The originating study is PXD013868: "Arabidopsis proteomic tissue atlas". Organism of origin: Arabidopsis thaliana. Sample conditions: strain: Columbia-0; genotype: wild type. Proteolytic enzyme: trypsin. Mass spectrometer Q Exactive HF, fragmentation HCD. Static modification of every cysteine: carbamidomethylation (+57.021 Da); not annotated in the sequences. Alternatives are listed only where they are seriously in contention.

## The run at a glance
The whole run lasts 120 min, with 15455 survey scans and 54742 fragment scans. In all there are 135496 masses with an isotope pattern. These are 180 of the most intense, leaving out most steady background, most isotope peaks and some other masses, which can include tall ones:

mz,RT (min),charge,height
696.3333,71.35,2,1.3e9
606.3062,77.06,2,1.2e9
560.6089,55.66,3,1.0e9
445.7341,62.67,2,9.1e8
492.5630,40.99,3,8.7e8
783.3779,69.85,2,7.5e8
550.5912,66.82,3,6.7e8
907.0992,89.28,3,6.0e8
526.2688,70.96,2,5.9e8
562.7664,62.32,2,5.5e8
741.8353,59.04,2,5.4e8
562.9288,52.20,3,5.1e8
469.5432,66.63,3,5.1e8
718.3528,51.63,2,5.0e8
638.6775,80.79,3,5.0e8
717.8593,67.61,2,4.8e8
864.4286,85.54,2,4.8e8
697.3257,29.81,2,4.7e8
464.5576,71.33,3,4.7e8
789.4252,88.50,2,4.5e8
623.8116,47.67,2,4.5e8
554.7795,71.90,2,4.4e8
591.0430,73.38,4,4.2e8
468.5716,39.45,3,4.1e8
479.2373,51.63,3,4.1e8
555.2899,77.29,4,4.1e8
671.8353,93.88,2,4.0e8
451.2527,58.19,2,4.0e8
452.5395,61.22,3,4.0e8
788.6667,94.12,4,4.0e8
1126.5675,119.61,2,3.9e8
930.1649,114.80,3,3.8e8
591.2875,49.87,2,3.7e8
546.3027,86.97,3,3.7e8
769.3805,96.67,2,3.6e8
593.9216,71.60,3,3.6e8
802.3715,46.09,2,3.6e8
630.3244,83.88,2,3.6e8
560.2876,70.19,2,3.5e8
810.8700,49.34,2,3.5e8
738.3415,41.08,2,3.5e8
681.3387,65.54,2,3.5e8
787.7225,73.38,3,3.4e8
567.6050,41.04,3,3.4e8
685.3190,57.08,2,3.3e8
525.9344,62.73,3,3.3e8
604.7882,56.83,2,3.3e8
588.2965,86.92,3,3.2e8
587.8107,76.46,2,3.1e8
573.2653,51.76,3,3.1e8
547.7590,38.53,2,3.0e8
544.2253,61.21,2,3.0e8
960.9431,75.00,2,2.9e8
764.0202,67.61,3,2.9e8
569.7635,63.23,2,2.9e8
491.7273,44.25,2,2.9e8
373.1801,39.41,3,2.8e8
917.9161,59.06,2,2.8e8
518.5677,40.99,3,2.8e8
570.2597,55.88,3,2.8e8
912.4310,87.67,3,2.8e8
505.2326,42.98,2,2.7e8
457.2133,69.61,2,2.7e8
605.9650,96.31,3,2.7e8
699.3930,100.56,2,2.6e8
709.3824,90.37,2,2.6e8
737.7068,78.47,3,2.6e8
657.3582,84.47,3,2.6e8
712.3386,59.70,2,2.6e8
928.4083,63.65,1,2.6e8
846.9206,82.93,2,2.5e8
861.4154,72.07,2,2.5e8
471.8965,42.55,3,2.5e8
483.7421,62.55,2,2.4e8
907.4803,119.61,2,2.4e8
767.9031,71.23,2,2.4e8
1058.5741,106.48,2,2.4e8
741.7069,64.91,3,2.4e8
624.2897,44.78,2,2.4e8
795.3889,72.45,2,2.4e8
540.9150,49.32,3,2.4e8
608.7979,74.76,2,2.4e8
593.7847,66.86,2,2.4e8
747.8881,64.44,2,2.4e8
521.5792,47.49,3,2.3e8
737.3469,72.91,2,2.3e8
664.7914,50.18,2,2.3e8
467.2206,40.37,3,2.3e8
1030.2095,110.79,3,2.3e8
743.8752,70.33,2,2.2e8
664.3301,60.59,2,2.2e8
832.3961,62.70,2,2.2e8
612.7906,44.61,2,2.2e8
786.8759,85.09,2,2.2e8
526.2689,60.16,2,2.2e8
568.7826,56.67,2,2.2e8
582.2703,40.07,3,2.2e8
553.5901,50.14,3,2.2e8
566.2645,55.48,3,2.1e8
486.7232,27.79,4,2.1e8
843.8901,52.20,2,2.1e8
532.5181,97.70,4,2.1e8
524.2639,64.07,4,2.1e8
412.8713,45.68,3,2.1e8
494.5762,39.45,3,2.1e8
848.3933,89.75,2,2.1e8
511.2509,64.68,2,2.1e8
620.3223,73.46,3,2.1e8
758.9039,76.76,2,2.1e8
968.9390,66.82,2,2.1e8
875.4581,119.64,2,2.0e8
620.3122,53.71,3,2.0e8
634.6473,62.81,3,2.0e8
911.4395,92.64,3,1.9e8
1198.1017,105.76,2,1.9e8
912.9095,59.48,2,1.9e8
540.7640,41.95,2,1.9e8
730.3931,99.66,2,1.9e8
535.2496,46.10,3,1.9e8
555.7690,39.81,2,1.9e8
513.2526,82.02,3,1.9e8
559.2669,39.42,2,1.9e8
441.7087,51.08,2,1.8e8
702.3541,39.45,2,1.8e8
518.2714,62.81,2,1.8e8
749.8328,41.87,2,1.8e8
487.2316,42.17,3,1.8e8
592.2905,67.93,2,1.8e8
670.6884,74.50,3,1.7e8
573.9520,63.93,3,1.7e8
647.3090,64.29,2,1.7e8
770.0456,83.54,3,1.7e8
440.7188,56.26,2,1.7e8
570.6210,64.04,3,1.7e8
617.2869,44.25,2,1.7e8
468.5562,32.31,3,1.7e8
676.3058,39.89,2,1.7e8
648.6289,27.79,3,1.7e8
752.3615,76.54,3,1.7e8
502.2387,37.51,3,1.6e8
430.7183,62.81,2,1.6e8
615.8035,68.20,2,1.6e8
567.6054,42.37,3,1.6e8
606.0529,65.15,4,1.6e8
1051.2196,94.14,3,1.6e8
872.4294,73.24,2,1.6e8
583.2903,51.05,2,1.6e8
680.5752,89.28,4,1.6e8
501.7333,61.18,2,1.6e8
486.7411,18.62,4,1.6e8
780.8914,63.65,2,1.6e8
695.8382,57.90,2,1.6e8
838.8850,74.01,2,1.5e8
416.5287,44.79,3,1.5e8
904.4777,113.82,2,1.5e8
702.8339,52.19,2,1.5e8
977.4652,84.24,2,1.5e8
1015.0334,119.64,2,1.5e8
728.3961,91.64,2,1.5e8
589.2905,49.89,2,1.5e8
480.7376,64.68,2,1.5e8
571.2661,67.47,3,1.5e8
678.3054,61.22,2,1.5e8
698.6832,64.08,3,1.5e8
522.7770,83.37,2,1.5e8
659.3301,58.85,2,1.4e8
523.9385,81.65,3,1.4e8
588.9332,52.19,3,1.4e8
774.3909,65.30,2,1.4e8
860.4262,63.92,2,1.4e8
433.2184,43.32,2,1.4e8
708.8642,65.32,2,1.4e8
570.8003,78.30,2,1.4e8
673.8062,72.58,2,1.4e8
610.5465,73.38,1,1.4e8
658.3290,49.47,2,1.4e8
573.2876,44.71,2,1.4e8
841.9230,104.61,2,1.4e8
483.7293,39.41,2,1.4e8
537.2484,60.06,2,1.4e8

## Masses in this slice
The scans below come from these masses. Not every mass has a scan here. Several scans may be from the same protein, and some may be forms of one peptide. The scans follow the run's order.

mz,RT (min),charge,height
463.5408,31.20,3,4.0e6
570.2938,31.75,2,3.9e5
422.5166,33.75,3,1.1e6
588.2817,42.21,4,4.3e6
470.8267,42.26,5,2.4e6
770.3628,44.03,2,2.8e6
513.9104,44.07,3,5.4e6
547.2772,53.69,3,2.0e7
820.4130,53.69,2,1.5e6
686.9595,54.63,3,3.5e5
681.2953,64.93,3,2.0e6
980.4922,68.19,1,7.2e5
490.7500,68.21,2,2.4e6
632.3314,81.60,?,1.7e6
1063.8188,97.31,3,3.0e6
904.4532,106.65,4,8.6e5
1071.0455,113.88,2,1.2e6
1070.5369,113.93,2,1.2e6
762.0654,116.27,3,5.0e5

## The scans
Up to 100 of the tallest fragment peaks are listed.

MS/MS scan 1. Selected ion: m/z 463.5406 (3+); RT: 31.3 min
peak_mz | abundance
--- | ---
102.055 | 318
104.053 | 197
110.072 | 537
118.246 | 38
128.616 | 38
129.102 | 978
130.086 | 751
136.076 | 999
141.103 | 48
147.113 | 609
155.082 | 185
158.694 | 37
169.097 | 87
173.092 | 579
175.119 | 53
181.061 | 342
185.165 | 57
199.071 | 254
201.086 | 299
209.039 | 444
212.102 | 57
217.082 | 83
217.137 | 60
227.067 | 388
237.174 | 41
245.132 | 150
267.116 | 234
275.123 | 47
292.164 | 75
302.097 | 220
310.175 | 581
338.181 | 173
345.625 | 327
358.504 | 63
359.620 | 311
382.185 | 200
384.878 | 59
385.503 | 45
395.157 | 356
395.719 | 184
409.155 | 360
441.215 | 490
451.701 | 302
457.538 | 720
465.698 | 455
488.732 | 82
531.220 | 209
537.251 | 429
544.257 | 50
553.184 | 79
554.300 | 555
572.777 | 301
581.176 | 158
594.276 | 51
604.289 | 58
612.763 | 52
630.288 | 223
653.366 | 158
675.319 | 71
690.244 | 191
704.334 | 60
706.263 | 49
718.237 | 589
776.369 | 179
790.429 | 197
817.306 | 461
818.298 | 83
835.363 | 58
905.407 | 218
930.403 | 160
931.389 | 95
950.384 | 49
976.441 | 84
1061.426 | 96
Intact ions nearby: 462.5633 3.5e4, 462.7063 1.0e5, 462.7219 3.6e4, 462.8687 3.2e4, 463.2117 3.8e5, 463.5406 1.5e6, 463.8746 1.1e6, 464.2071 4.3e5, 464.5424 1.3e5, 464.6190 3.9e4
ID: EDGCHHVIMYK (prob. 99%)
Source protein: Probable quinone oxidoreductase (At5g61510, A0A5S9YGR8)
Fragment ions: 147.113 y1, 310.175 y2, 441.215 y3, 554.300 y4, 653.366 y5, 790.429 y6, 395.719 y6 2+, 544.257 y8 2+, 572.777 y9 2+, 382.185 y9 3+, 630.288 y10 2+, 302.097 b3, 129.102 y1-H2O, 130.086 y1-NH3, 292.164 y2-H2O, 227.067 b2-H2O, 581.176 b5-H2O, 718.237 b6-H2O, 359.620 b6-H2O 2+, 817.306 b7-H2O, 409.155 b7-H2O 2+, 465.698 b8-H2O 2+, 1061.426 b9-H2O, 531.220 b9-H2O 2+, 102.055 a1, 217.082 a2, 457.538 precursor-H2O 3+, 217.137 int IM-CO, 245.132 int IM, 275.123 int HH, 104.053 imm. M, 110.072 imm. H, 136.076 imm. Y
Probable co-eluting peptide: AENPAETAHEYR, 3+, precursor 463.21. Ions: 175.119 y1, 201.086 b2, 338.181 y2, 675.319 y5, 776.369 y6, 905.407 y7, 976.441 y8

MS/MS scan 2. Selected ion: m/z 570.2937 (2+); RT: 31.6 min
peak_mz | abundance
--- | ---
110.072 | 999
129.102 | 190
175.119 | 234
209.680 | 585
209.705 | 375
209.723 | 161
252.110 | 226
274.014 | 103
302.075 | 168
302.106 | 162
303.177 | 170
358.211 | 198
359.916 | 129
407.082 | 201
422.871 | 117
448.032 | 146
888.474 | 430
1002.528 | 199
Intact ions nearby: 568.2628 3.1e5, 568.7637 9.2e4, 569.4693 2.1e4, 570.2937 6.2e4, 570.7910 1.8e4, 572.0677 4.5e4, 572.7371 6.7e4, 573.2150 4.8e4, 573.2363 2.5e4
ID: HNTLLEEQR (prob. 80%)
Source protein: GYF domain-containing protein (At1g24300, F4I983), if the peptide is right
Fragment ions: 175.119 y1, 303.177 y2, 888.474 y7, 1002.528 y8, 252.110 b2, 110.072 imm. H

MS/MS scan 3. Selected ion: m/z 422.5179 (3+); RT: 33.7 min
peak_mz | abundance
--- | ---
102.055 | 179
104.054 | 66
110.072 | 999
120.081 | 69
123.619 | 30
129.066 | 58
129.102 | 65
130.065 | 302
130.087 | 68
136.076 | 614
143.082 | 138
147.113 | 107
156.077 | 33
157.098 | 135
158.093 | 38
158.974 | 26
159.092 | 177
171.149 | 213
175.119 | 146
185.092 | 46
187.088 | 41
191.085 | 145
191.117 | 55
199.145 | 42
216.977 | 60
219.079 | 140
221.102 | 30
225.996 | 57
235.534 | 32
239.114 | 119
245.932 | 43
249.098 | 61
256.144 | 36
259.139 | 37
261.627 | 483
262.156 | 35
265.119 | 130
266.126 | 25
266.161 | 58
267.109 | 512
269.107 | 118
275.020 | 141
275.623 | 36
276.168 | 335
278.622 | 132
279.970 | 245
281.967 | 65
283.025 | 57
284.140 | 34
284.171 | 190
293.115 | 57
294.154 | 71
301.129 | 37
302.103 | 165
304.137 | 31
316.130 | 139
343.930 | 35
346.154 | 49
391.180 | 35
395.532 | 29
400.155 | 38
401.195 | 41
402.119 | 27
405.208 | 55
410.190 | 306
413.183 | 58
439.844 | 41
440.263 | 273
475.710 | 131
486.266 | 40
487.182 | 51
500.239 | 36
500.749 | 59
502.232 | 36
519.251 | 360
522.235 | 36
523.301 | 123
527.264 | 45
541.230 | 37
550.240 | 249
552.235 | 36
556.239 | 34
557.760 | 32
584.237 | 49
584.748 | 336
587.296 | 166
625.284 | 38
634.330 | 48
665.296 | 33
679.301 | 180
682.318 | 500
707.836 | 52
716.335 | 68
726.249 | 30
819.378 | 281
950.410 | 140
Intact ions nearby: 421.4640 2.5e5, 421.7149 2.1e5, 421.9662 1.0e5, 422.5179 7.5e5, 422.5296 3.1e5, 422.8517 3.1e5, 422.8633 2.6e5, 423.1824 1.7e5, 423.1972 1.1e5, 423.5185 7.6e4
ID: PSMMHYNETR (prob. 99%)
Source protein: Probable quinone oxidoreductase (At5g61510, A0A5S9YGR8)
Fragment ions: 175.119 y1, 276.168 y2, 405.208 y3, 519.251 y4, 682.318 y5, 819.378 y6, 410.190 y6 2+, 950.410 y7, 475.710 y7 2+, 541.230 y8 2+, 584.748 y9 2+, 185.092 b2, 316.130 b3, 584.237 b5, 158.093 y1-NH3, 259.139 y2-NH3, 665.296 y5-NH3, 487.182 b8-NH3 2+, 157.098 a2, 556.239 a5, 191.085 int SM-CO, 219.079 int SM, 269.107 int MH, 301.129 int HY, 102.055 imm. E, 104.054 imm. M, 110.072 imm. H, 136.076 imm. Y

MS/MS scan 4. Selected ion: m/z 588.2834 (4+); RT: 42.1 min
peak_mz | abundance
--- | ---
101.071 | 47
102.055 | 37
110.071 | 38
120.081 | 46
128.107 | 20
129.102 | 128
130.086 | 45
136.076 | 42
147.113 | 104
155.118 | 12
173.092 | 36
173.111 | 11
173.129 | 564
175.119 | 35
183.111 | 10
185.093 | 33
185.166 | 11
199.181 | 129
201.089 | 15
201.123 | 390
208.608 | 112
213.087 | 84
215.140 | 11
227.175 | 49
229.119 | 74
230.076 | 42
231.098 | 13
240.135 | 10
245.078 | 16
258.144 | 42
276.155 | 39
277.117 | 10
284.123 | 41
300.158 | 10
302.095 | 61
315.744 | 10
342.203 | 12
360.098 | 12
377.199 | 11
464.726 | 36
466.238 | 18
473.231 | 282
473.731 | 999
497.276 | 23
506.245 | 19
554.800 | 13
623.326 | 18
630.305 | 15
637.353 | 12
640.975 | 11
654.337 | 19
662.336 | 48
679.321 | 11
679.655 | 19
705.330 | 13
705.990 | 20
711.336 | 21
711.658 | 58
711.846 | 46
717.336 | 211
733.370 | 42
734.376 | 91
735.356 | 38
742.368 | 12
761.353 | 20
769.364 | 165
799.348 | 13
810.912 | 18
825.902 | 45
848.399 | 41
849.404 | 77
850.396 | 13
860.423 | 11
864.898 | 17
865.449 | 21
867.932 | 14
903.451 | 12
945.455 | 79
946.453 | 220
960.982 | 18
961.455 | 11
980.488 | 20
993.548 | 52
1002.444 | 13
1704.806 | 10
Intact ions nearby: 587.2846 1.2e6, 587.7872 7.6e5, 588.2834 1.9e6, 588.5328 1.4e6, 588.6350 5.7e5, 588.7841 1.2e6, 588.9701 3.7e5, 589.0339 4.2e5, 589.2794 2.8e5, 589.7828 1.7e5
ID: TVNDDANHHTHKDVETIFEK (prob. 99%)
Source protein: RAF-like serine/threonine-protein kinase 20 (RAF20, Q9SAJ2)
Fragment ions: 147.113 y1, 276.155 y2, 637.353 y5, 980.488 y8, 554.800 y9 2+, 623.326 y10 2+, 810.912 y13 2+, 867.932 y14 2+, 903.451 y15 2+, 640.975 y16 3+, 679.321 y17 3+, 717.336 y18 3+, 201.123 b2, 129.102 y1-H2O, 130.086 y1-NH3, 258.144 y2-H2O, 733.370 y12-H2O 2+, 183.111 b2-H2O, 173.129 a2, 102.055 imm. E, 110.071 imm. H, 120.081 imm. F, 679.655 y17 3+ iso1

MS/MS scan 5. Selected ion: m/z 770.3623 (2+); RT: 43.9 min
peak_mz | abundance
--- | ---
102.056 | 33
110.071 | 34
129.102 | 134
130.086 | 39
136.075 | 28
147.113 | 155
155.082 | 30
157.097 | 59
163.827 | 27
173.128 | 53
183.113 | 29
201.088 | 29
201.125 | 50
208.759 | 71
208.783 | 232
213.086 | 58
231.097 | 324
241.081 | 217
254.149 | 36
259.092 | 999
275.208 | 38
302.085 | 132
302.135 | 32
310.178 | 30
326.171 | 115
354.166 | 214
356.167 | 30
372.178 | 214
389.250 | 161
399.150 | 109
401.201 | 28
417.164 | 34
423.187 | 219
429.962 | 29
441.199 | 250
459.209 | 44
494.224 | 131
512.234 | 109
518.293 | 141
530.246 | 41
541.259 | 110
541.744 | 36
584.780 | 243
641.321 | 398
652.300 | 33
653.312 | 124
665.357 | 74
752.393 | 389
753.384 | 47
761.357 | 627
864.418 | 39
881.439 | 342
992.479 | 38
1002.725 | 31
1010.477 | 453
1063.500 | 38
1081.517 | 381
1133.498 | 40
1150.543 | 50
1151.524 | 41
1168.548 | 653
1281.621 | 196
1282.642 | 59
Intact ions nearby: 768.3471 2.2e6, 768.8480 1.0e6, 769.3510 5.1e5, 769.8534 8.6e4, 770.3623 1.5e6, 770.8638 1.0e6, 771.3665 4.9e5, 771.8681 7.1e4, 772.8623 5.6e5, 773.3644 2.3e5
ID: EELSAEESFENKK (prob. 99%)
Source protein: Nucleolar complex-associated protein 3 (NOC3, F4IDJ0)
Fragment ions: 147.113 y1, 275.208 y2, 389.250 y3, 518.293 y4, 665.357 y5, 752.393 y6, 881.439 y7, 1010.477 y8, 1081.517 y9, 541.259 y9 2+, 1168.548 y10, 584.780 y10 2+, 1281.621 y11, 641.321 y11 2+, 259.092 b2, 372.178 b3, 459.209 b4, 530.246 b5, 129.102 y1-H2O, 130.086 y1-NH3, 864.418 y7-NH3, 1063.500 y9-H2O, 1150.543 y10-H2O, 1151.524 y10-NH3, 241.081 b2-H2O, 354.166 b3-H2O, 441.199 b4-H2O, 512.234 b5-H2O, 102.056 a1, 231.097 a2, 761.357 precursor-H2O 2+, 173.128 int LS-CO, 183.113 int LS-H2O, 201.088 int AE, 201.125 int LS, 401.201 int ELSA, 417.164 int SAEE

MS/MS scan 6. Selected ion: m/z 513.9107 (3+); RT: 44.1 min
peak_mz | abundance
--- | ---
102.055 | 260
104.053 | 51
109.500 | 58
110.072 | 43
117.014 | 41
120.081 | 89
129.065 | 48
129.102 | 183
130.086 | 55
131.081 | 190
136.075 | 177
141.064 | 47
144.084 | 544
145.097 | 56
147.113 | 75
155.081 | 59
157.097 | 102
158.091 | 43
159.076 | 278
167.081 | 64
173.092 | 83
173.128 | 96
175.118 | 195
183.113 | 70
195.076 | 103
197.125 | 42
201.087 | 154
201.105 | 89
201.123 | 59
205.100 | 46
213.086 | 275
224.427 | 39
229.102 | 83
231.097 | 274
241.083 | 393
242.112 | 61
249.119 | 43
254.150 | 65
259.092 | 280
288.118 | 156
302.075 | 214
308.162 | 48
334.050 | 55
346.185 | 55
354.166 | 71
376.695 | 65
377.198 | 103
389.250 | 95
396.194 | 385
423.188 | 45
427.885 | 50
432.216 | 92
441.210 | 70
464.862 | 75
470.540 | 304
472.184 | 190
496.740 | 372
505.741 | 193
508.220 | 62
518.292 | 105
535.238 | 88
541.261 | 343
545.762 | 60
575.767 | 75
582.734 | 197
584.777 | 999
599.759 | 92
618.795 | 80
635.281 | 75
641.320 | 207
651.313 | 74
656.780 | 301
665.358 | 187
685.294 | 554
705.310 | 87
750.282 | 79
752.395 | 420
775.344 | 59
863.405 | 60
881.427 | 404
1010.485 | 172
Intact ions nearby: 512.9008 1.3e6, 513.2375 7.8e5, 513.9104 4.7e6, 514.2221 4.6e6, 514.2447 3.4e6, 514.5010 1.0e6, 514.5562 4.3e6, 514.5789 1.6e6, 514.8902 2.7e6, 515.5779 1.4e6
Same neutral mass as scan 5, in a different charge state and at about the same time. The peaks in common include that scan's y4, y5, y6, y7, y8, y9 2+, y10 2+ and y11 2+.
ID: EELSAEESFENKK (prob. 99%)
Source protein: Nucleolar complex-associated protein 3 (NOC3, F4IDJ0)
Fragment ions: 147.113 y1, 389.250 y3, 518.292 y4, 665.358 y5, 752.395 y6, 376.695 y6 2+, 881.427 y7, 1010.485 y8, 505.741 y8 2+, 541.261 y9 2+, 584.777 y10 2+, 641.320 y11 2+, 259.092 b2, 129.102 y1-H2O, 130.086 y1-NH3, 432.216 y7-H2O 2+, 496.740 y8-H2O 2+, 575.767 y10-H2O 2+, 241.083 b2-H2O, 354.166 b3-H2O, 102.055 a1, 231.097 a2, 131.081 int SA-CO, 141.064 int SA-H2O, 159.076 int SA, 173.092 int AE-CO, 173.128 int LS-CO, 183.113 int LS-H2O, 201.087 int AE, 201.123 int LS, 288.118 int SAE, 120.081 imm. F

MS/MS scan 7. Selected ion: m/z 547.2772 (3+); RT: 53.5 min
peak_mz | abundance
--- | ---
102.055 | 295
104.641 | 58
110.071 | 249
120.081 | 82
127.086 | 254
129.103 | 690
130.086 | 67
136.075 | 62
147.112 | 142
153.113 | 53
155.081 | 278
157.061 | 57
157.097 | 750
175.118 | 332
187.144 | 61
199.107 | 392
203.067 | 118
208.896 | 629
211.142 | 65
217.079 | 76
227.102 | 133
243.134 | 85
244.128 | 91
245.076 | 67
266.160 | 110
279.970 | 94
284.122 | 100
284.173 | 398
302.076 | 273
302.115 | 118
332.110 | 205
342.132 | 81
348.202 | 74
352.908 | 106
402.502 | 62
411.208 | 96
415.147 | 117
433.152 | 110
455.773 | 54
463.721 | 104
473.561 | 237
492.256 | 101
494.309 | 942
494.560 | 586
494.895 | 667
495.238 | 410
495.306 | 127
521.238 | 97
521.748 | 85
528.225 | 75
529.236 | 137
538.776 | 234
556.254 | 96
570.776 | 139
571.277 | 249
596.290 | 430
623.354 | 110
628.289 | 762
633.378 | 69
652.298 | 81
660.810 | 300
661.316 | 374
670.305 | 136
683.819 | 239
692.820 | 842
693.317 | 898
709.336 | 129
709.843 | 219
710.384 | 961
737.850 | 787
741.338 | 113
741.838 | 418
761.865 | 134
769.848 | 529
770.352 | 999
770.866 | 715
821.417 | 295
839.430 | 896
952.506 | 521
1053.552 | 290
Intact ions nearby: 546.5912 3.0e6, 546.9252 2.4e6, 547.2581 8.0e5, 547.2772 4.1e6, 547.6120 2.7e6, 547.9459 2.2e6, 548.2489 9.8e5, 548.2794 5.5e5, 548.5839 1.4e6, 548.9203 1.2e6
ID: VGVSDETLESEPLHK (prob. 99%)
Source protein: RAF-like serine/threonine-protein kinase 20 (RAF20, Q9SAJ2)
Fragment ions: 147.112 y1, 284.173 y2, 494.309 y4, 623.354 y5, 710.384 y6, 839.430 y7, 952.506 y8, 1053.552 y9, 692.820 y12 2+, 770.866 y14 2+, 157.097 b2, 130.086 y1-NH3, 266.160 y2-H2O, 821.417 y7-H2O, 411.208 y7-H2O 2+, 683.819 y12-H2O 2+, 761.865 y14-H2O 2+, 670.305 b7-H2O, 129.103 a2, 244.128 int GVS, 332.110 int SDE, 348.202 int PLH, 102.055 imm. E, 110.071 imm. H, 693.317 y12 2+ iso1

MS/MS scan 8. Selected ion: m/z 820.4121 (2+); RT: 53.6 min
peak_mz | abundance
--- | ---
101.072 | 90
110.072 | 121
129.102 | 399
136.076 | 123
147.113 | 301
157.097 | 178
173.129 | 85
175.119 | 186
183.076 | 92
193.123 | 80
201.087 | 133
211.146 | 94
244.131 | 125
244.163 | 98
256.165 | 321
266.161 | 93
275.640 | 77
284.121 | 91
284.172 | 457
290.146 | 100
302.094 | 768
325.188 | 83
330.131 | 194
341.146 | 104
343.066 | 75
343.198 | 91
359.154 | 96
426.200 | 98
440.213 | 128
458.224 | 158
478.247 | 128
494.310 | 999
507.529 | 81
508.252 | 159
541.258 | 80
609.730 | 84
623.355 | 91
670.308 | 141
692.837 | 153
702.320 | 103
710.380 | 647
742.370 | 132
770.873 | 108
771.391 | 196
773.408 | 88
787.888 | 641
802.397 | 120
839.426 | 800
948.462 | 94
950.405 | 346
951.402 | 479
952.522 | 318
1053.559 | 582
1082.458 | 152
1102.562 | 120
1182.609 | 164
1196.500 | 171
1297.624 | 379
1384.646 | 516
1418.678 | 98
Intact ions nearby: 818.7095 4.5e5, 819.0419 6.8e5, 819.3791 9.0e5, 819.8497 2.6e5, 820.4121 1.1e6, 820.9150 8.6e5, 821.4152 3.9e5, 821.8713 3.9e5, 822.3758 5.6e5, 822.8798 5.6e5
The same neutral mass as scan 7, in a different charge state and at about the same time. The peaks in common include that scan's y2, y4, y5, y6, y7, y8, y9 and y14 2+.
ID: VGVSDETLESEPLHK (prob. 99%)
Source protein: RAF-like serine/threonine-protein kinase 20 (RAF20, Q9SAJ2)
Fragment ions: 147.113 y1, 284.172 y2, 494.310 y4, 623.355 y5, 710.380 y6, 839.426 y7, 952.522 y8, 1053.559 y9, 1182.609 y10, 1297.624 y11, 1384.646 y12, 692.837 y12 2+, 742.370 y13 2+, 770.873 y14 2+, 157.097 b2, 256.165 b3, 343.198 b4, 458.224 b5, 266.161 y2-H2O, 325.188 b4-H2O, 440.213 b5-H2O, 670.308 b7-H2O, 129.102 a2, 211.146 int PL, 244.131 int GVS, 359.154 int GVSD, 110.072 imm. H

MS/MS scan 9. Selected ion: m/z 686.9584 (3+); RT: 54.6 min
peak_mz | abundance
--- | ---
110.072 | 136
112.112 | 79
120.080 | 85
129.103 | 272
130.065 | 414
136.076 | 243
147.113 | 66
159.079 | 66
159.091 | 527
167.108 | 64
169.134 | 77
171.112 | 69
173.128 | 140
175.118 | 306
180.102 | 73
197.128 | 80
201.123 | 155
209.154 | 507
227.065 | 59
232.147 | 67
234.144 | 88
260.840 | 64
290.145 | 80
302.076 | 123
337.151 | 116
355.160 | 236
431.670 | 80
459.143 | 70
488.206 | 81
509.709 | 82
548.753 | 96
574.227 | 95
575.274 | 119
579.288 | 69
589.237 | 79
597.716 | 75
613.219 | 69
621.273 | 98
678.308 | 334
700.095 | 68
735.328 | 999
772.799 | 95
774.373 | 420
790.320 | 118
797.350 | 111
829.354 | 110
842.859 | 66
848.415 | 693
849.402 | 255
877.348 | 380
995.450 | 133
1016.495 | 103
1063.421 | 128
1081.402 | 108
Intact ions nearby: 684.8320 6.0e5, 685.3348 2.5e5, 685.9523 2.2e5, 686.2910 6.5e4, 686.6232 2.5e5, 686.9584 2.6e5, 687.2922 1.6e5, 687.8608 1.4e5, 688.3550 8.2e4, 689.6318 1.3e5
ID: RMGEDSNSWM(ox)LGGTTEDR with an M+1 precursor (prob. 99%)
Source protein: GYF domain-containing protein (At1g24300, F4I983)
Fragment ions: 175.118 y1, 290.145 y2, 621.273 y5, 678.308 y6, 735.328 y7, 848.415 y8, 995.450 y9, 589.237 b5, 790.320 b7, 877.348 b8, 1063.421 b9, 171.112 int LG, 159.091 imm. W

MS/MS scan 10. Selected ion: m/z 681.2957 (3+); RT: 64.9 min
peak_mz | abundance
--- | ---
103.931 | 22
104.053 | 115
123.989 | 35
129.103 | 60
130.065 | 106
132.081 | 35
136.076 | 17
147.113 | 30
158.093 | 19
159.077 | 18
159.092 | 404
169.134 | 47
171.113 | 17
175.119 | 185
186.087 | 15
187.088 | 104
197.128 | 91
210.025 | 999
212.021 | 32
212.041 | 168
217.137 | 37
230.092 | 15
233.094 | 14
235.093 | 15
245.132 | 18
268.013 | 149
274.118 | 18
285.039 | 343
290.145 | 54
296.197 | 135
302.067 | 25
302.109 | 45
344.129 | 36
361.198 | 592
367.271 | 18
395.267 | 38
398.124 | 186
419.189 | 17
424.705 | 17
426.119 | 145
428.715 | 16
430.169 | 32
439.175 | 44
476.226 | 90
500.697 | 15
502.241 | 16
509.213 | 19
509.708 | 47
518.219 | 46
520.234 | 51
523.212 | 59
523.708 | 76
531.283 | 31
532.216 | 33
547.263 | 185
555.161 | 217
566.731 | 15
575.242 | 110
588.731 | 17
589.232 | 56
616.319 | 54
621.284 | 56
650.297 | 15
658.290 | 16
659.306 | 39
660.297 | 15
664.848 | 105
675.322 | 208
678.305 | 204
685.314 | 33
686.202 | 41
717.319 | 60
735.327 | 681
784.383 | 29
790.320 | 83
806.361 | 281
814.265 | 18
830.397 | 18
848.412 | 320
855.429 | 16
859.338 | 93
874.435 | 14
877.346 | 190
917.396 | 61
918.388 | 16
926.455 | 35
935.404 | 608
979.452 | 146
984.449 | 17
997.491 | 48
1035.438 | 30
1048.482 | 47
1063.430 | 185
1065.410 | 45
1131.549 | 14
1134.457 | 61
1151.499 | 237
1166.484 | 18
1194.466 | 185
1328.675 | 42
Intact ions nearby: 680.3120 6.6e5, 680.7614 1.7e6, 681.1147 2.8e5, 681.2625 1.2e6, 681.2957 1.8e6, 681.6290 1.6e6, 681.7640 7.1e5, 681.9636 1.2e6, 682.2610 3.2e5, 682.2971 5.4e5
ID: RMGEDSNSWMLGGTTEDR (prob. 99%)
Source protein: GYF domain-containing protein (At1g24300, F4I983)
Fragment ions: 175.119 y1, 290.145 y2, 419.189 y3, 520.234 y4, 621.284 y5, 678.305 y6, 735.327 y7, 848.412 y8, 424.705 y8 2+, 979.452 y9, 790.320 b7, 877.346 b8, 439.175 b8 2+, 1063.430 b9, 532.216 b9 2+, 1194.466 b10, 158.093 y1-NH3, 660.297 y6-H2O, 717.319 y7-H2O, 830.397 y8-H2O, 859.338 b8-H2O, 430.169 b8-H2O 2+, 523.212 b9-H2O 2+, 523.708 b9-NH3 2+, 588.731 b10-H2O 2+, 104.053 imm. M, 159.092 imm. W

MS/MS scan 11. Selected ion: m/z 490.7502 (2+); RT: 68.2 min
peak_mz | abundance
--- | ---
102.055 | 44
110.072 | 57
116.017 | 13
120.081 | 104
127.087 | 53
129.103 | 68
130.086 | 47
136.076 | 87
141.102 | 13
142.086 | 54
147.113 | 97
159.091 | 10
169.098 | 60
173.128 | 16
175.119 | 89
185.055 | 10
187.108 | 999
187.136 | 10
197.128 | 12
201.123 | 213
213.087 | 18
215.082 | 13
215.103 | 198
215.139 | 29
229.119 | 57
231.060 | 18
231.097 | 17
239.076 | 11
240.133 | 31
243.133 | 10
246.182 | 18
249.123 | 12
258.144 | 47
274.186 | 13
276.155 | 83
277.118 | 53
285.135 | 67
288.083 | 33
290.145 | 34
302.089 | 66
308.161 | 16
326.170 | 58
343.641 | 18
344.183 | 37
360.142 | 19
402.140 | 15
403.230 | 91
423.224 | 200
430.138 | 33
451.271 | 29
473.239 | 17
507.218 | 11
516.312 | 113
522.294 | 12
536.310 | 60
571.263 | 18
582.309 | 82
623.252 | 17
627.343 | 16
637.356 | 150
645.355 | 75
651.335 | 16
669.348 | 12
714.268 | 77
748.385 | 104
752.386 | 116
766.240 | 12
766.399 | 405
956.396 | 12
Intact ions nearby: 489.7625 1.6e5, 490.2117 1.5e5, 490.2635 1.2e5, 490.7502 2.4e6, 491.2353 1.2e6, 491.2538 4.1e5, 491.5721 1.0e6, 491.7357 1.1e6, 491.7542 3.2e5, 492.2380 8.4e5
Relative to scan 4, this peptide measures about 1369.62 Da lighter. Shared peaks include that scan's y1, y2 and y5.
ID: DVETIFEK (prob. 99%)
Source protein: RAF-like serine/threonine-protein kinase 20 (RAF20, Q9SAJ2)
Fragment ions: 147.113 y1, 276.155 y2, 423.224 y3, 536.310 y4, 637.356 y5, 766.399 y6, 215.103 b2, 129.103 y1-H2O, 130.086 y1-NH3, 258.144 y2-H2O, 748.385 y6-H2O, 187.108 a2, 197.128 int TI-H2O, 201.123 int VE-CO, 213.087 int ET-H2O, 215.139 int TI, 229.119 int VE, 231.097 int ET, 249.123 int FE-CO, 277.118 int FE, 326.170 int ETI-H2O, 344.183 int ETI, 102.055 imm. E, 120.081 imm. F

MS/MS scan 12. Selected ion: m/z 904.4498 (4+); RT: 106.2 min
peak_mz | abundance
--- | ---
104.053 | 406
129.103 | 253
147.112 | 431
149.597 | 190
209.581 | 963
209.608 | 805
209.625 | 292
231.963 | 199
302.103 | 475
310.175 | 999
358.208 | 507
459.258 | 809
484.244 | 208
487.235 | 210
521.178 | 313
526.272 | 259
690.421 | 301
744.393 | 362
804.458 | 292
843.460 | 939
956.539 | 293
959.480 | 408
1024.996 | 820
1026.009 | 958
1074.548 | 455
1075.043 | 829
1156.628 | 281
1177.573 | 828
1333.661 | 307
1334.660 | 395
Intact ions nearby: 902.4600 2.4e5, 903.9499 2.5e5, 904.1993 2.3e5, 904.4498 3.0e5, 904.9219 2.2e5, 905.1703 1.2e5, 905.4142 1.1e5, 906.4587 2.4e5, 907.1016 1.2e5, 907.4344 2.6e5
ID: SQVYTQHAYM(ox)RPLGVVAMVMGVDEENGPLLYK with an M+3 precursor (prob. 85%)
Source protein: Proteasome subunit alpha type-6-A (PAA1, O81146)
Fragment ions: 147.112 y1, 310.175 y2, 690.421 y6, 804.458 y7, 1177.573 y10, 1333.661 y12, 959.480 b17 2+, 1024.996 b18 2+, 1074.548 b19 2+, 129.103 y1-H2O, 104.053 imm. M, 1075.043 b19 2+ iso1, 1334.660 y12 iso1

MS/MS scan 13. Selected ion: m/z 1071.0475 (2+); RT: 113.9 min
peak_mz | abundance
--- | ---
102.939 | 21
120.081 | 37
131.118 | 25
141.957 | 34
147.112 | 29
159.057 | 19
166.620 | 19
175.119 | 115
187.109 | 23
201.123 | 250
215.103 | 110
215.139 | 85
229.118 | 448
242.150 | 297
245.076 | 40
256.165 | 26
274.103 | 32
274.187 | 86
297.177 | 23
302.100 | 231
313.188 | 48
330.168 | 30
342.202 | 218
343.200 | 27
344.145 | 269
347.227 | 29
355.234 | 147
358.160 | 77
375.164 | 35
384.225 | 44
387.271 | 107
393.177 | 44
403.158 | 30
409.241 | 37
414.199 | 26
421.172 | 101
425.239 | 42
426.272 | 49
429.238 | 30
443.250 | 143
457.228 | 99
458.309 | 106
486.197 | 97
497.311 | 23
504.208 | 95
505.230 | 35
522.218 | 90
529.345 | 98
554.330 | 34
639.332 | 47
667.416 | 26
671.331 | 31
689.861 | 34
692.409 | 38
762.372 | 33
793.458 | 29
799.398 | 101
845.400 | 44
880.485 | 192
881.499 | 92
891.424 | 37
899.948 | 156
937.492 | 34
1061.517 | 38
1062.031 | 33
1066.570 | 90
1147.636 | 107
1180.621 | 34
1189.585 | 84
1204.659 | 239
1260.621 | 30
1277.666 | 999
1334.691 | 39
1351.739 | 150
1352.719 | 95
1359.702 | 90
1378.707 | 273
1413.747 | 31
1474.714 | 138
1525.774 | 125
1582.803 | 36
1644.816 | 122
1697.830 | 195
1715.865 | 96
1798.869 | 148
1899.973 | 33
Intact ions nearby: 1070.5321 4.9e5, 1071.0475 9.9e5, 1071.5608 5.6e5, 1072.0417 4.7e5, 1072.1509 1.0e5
ID: DLITN(deam)GFTPNWSTYAALVR with an M+1 precursor (prob. 90%)
Source protein: Pentatricopeptide repeat-containing protein At4g16390, chloroplastic (P67, Q8GWE0)
Fragment ions: 175.119 y1, 274.187 y2, 387.271 y3, 458.309 y4, 529.345 y5, 692.409 y6, 793.458 y7, 880.485 y8, 1066.570 y9, 1180.621 y10, 1277.666 y11, 639.332 y11 2+, 1378.707 y12, 689.861 y12 2+, 1525.774 y13, 1582.803 y14, 1697.830 y15, 1798.869 y16, 899.948 y16 2+, 229.118 b2, 342.202 b3, 443.250 b4, 762.372 b7, 891.424 y16-NH3 2+, 425.239 b4-H2O, 845.400 b8-H2O, 201.123 a2, 1062.031 precursor-NH3 2+, 215.139 int IT, 256.165 int AAL, 274.103 int TN(deam)G, 330.168 int ITN(deam), 355.234 int AALV, 375.164 int WST, 421.172 int TN(deam)GF, 120.081 imm. F

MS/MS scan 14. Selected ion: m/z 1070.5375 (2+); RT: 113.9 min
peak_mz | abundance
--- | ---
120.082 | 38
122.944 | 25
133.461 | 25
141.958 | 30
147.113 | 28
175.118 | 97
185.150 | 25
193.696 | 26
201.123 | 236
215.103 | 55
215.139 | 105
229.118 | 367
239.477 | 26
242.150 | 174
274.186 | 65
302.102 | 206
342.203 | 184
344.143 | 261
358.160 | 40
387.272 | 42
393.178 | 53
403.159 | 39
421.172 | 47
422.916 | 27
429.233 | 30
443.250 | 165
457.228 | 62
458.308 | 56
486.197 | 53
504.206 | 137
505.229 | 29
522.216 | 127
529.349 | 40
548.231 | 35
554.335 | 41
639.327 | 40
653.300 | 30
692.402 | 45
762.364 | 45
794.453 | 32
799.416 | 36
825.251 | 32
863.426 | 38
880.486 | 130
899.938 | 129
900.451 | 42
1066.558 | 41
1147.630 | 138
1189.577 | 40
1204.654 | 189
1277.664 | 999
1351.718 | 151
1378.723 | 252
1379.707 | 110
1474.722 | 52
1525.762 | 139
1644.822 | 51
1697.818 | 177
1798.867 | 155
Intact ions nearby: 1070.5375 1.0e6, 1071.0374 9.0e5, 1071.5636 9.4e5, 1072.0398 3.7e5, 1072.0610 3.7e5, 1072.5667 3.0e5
ID: DLITN(deam)GFTPNWSTYAALVR (prob. 95%)
Source protein: Pentatricopeptide repeat-containing protein At4g16390, chloroplastic (P67, Q8GWE0)
Fragment ions: 175.118 y1, 274.186 y2, 387.272 y3, 458.308 y4, 529.349 y5, 692.402 y6, 880.486 y8, 1066.558 y9, 1277.664 y11, 639.327 y11 2+, 1378.723 y12, 1525.762 y13, 1697.818 y15, 1798.867 y16, 899.938 y16 2+, 229.118 b2, 342.203 b3, 443.250 b4, 762.364 b7, 863.426 b8, 201.123 a2, 215.139 int IT, 421.172 int TN(deam)GF, 120.082 imm. F

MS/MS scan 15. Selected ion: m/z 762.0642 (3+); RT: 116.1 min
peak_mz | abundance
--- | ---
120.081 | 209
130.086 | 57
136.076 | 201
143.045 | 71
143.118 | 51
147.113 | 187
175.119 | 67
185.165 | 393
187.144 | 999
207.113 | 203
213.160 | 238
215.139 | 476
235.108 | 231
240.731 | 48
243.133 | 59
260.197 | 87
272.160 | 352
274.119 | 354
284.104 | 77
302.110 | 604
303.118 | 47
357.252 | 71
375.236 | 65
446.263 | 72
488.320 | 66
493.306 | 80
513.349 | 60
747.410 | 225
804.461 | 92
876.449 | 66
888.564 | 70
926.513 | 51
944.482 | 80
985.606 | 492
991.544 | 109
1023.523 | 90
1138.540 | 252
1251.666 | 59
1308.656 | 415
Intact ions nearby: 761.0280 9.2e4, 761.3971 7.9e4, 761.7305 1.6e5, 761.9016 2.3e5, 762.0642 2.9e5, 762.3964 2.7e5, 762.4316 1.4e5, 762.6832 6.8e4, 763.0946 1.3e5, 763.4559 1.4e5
ID: DWMDLSLNHSVPSSLLILSR with an M+1 precursor (prob. 85%); else DWMDLSLN(deam)HSVPSSLLILSR (prob. 5%)
Source protein: Mitochondrial proton/calcium exchanger protein (AT9943_LOCUS14071, A0A7G2EVE8)
Fragment ions, assuming the first: 175.119 y1, 375.236 y3, 488.320 y4, 985.606 y9, 493.306 y9 2+, 991.544 y18 2+, 284.104 b2-H2O, 274.119 a2

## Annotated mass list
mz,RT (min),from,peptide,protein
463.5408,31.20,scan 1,EDGCHHVIMYK,Probable quinone oxidoreductase (A0A5S9YGR8)
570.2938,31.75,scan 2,HNTLLEEQR (uncertain),"GYF domain-containing protein (F4I983), if the peptide is right"
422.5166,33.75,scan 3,PSMMHYNETR,Probable quinone oxidoreductase (A0A5S9YGR8)
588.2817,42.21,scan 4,TVNDDANHHTHKDVETIFEK,RAF20
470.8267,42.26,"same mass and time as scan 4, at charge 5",TVNDDANHHTHKDVETIFEK,RAF20
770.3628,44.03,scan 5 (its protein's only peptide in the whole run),EELSAEESFENKK,NOC3 (rests on one peptide)
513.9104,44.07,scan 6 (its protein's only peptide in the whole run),EELSAEESFENKK,NOC3 (rests on one peptide)
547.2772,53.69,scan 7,VGVSDETLESEPLHK,RAF20
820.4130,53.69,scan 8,VGVSDETLESEPLHK,RAF20
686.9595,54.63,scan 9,RMGEDSNSWM(ox)LGGTTEDR with an M+1 precursor,GYF domain-containing protein (F4I983)
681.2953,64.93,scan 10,RMGEDSNSWMLGGTTEDR,GYF domain-containing protein (F4I983)
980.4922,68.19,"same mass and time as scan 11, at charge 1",DVETIFEK,RAF20
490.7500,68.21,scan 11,DVETIFEK,RAF20
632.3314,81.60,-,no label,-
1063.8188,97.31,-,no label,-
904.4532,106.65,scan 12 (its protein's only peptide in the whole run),SQVYTQHAYM(ox)RPLGVVAMVMGVDEENGPLLYK with an M+3 precursor,PAA1 (rests on one peptide)
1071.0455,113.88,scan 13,DLITN(deam)GFTPNWSTYAALVR with an M+1 precursor,P67
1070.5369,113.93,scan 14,DLITN(deam)GFTPNWSTYAALVR,P67
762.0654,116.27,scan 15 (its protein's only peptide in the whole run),DWMDLSLNHSVPSSLLILSR with an M+1 precursor,Mitochondrial proton/calcium exchanger protein (A0A7G2EVE8) (rests on one peptide)

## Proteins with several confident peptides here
- Scans 1 and 3: 2 peptides of Probable quinone oxidoreductase (At5g61510, A0A5S9YGR8). These scans cover residues 265-275 and 345-354 of its 406 residues.
- Scans 4, 7, 8 and 11: 3 peptides of RAF-like serine/threonine-protein kinase 20 (RAF20, Q9SAJ2). These scans cover residues 691-725 of its 1248 residues.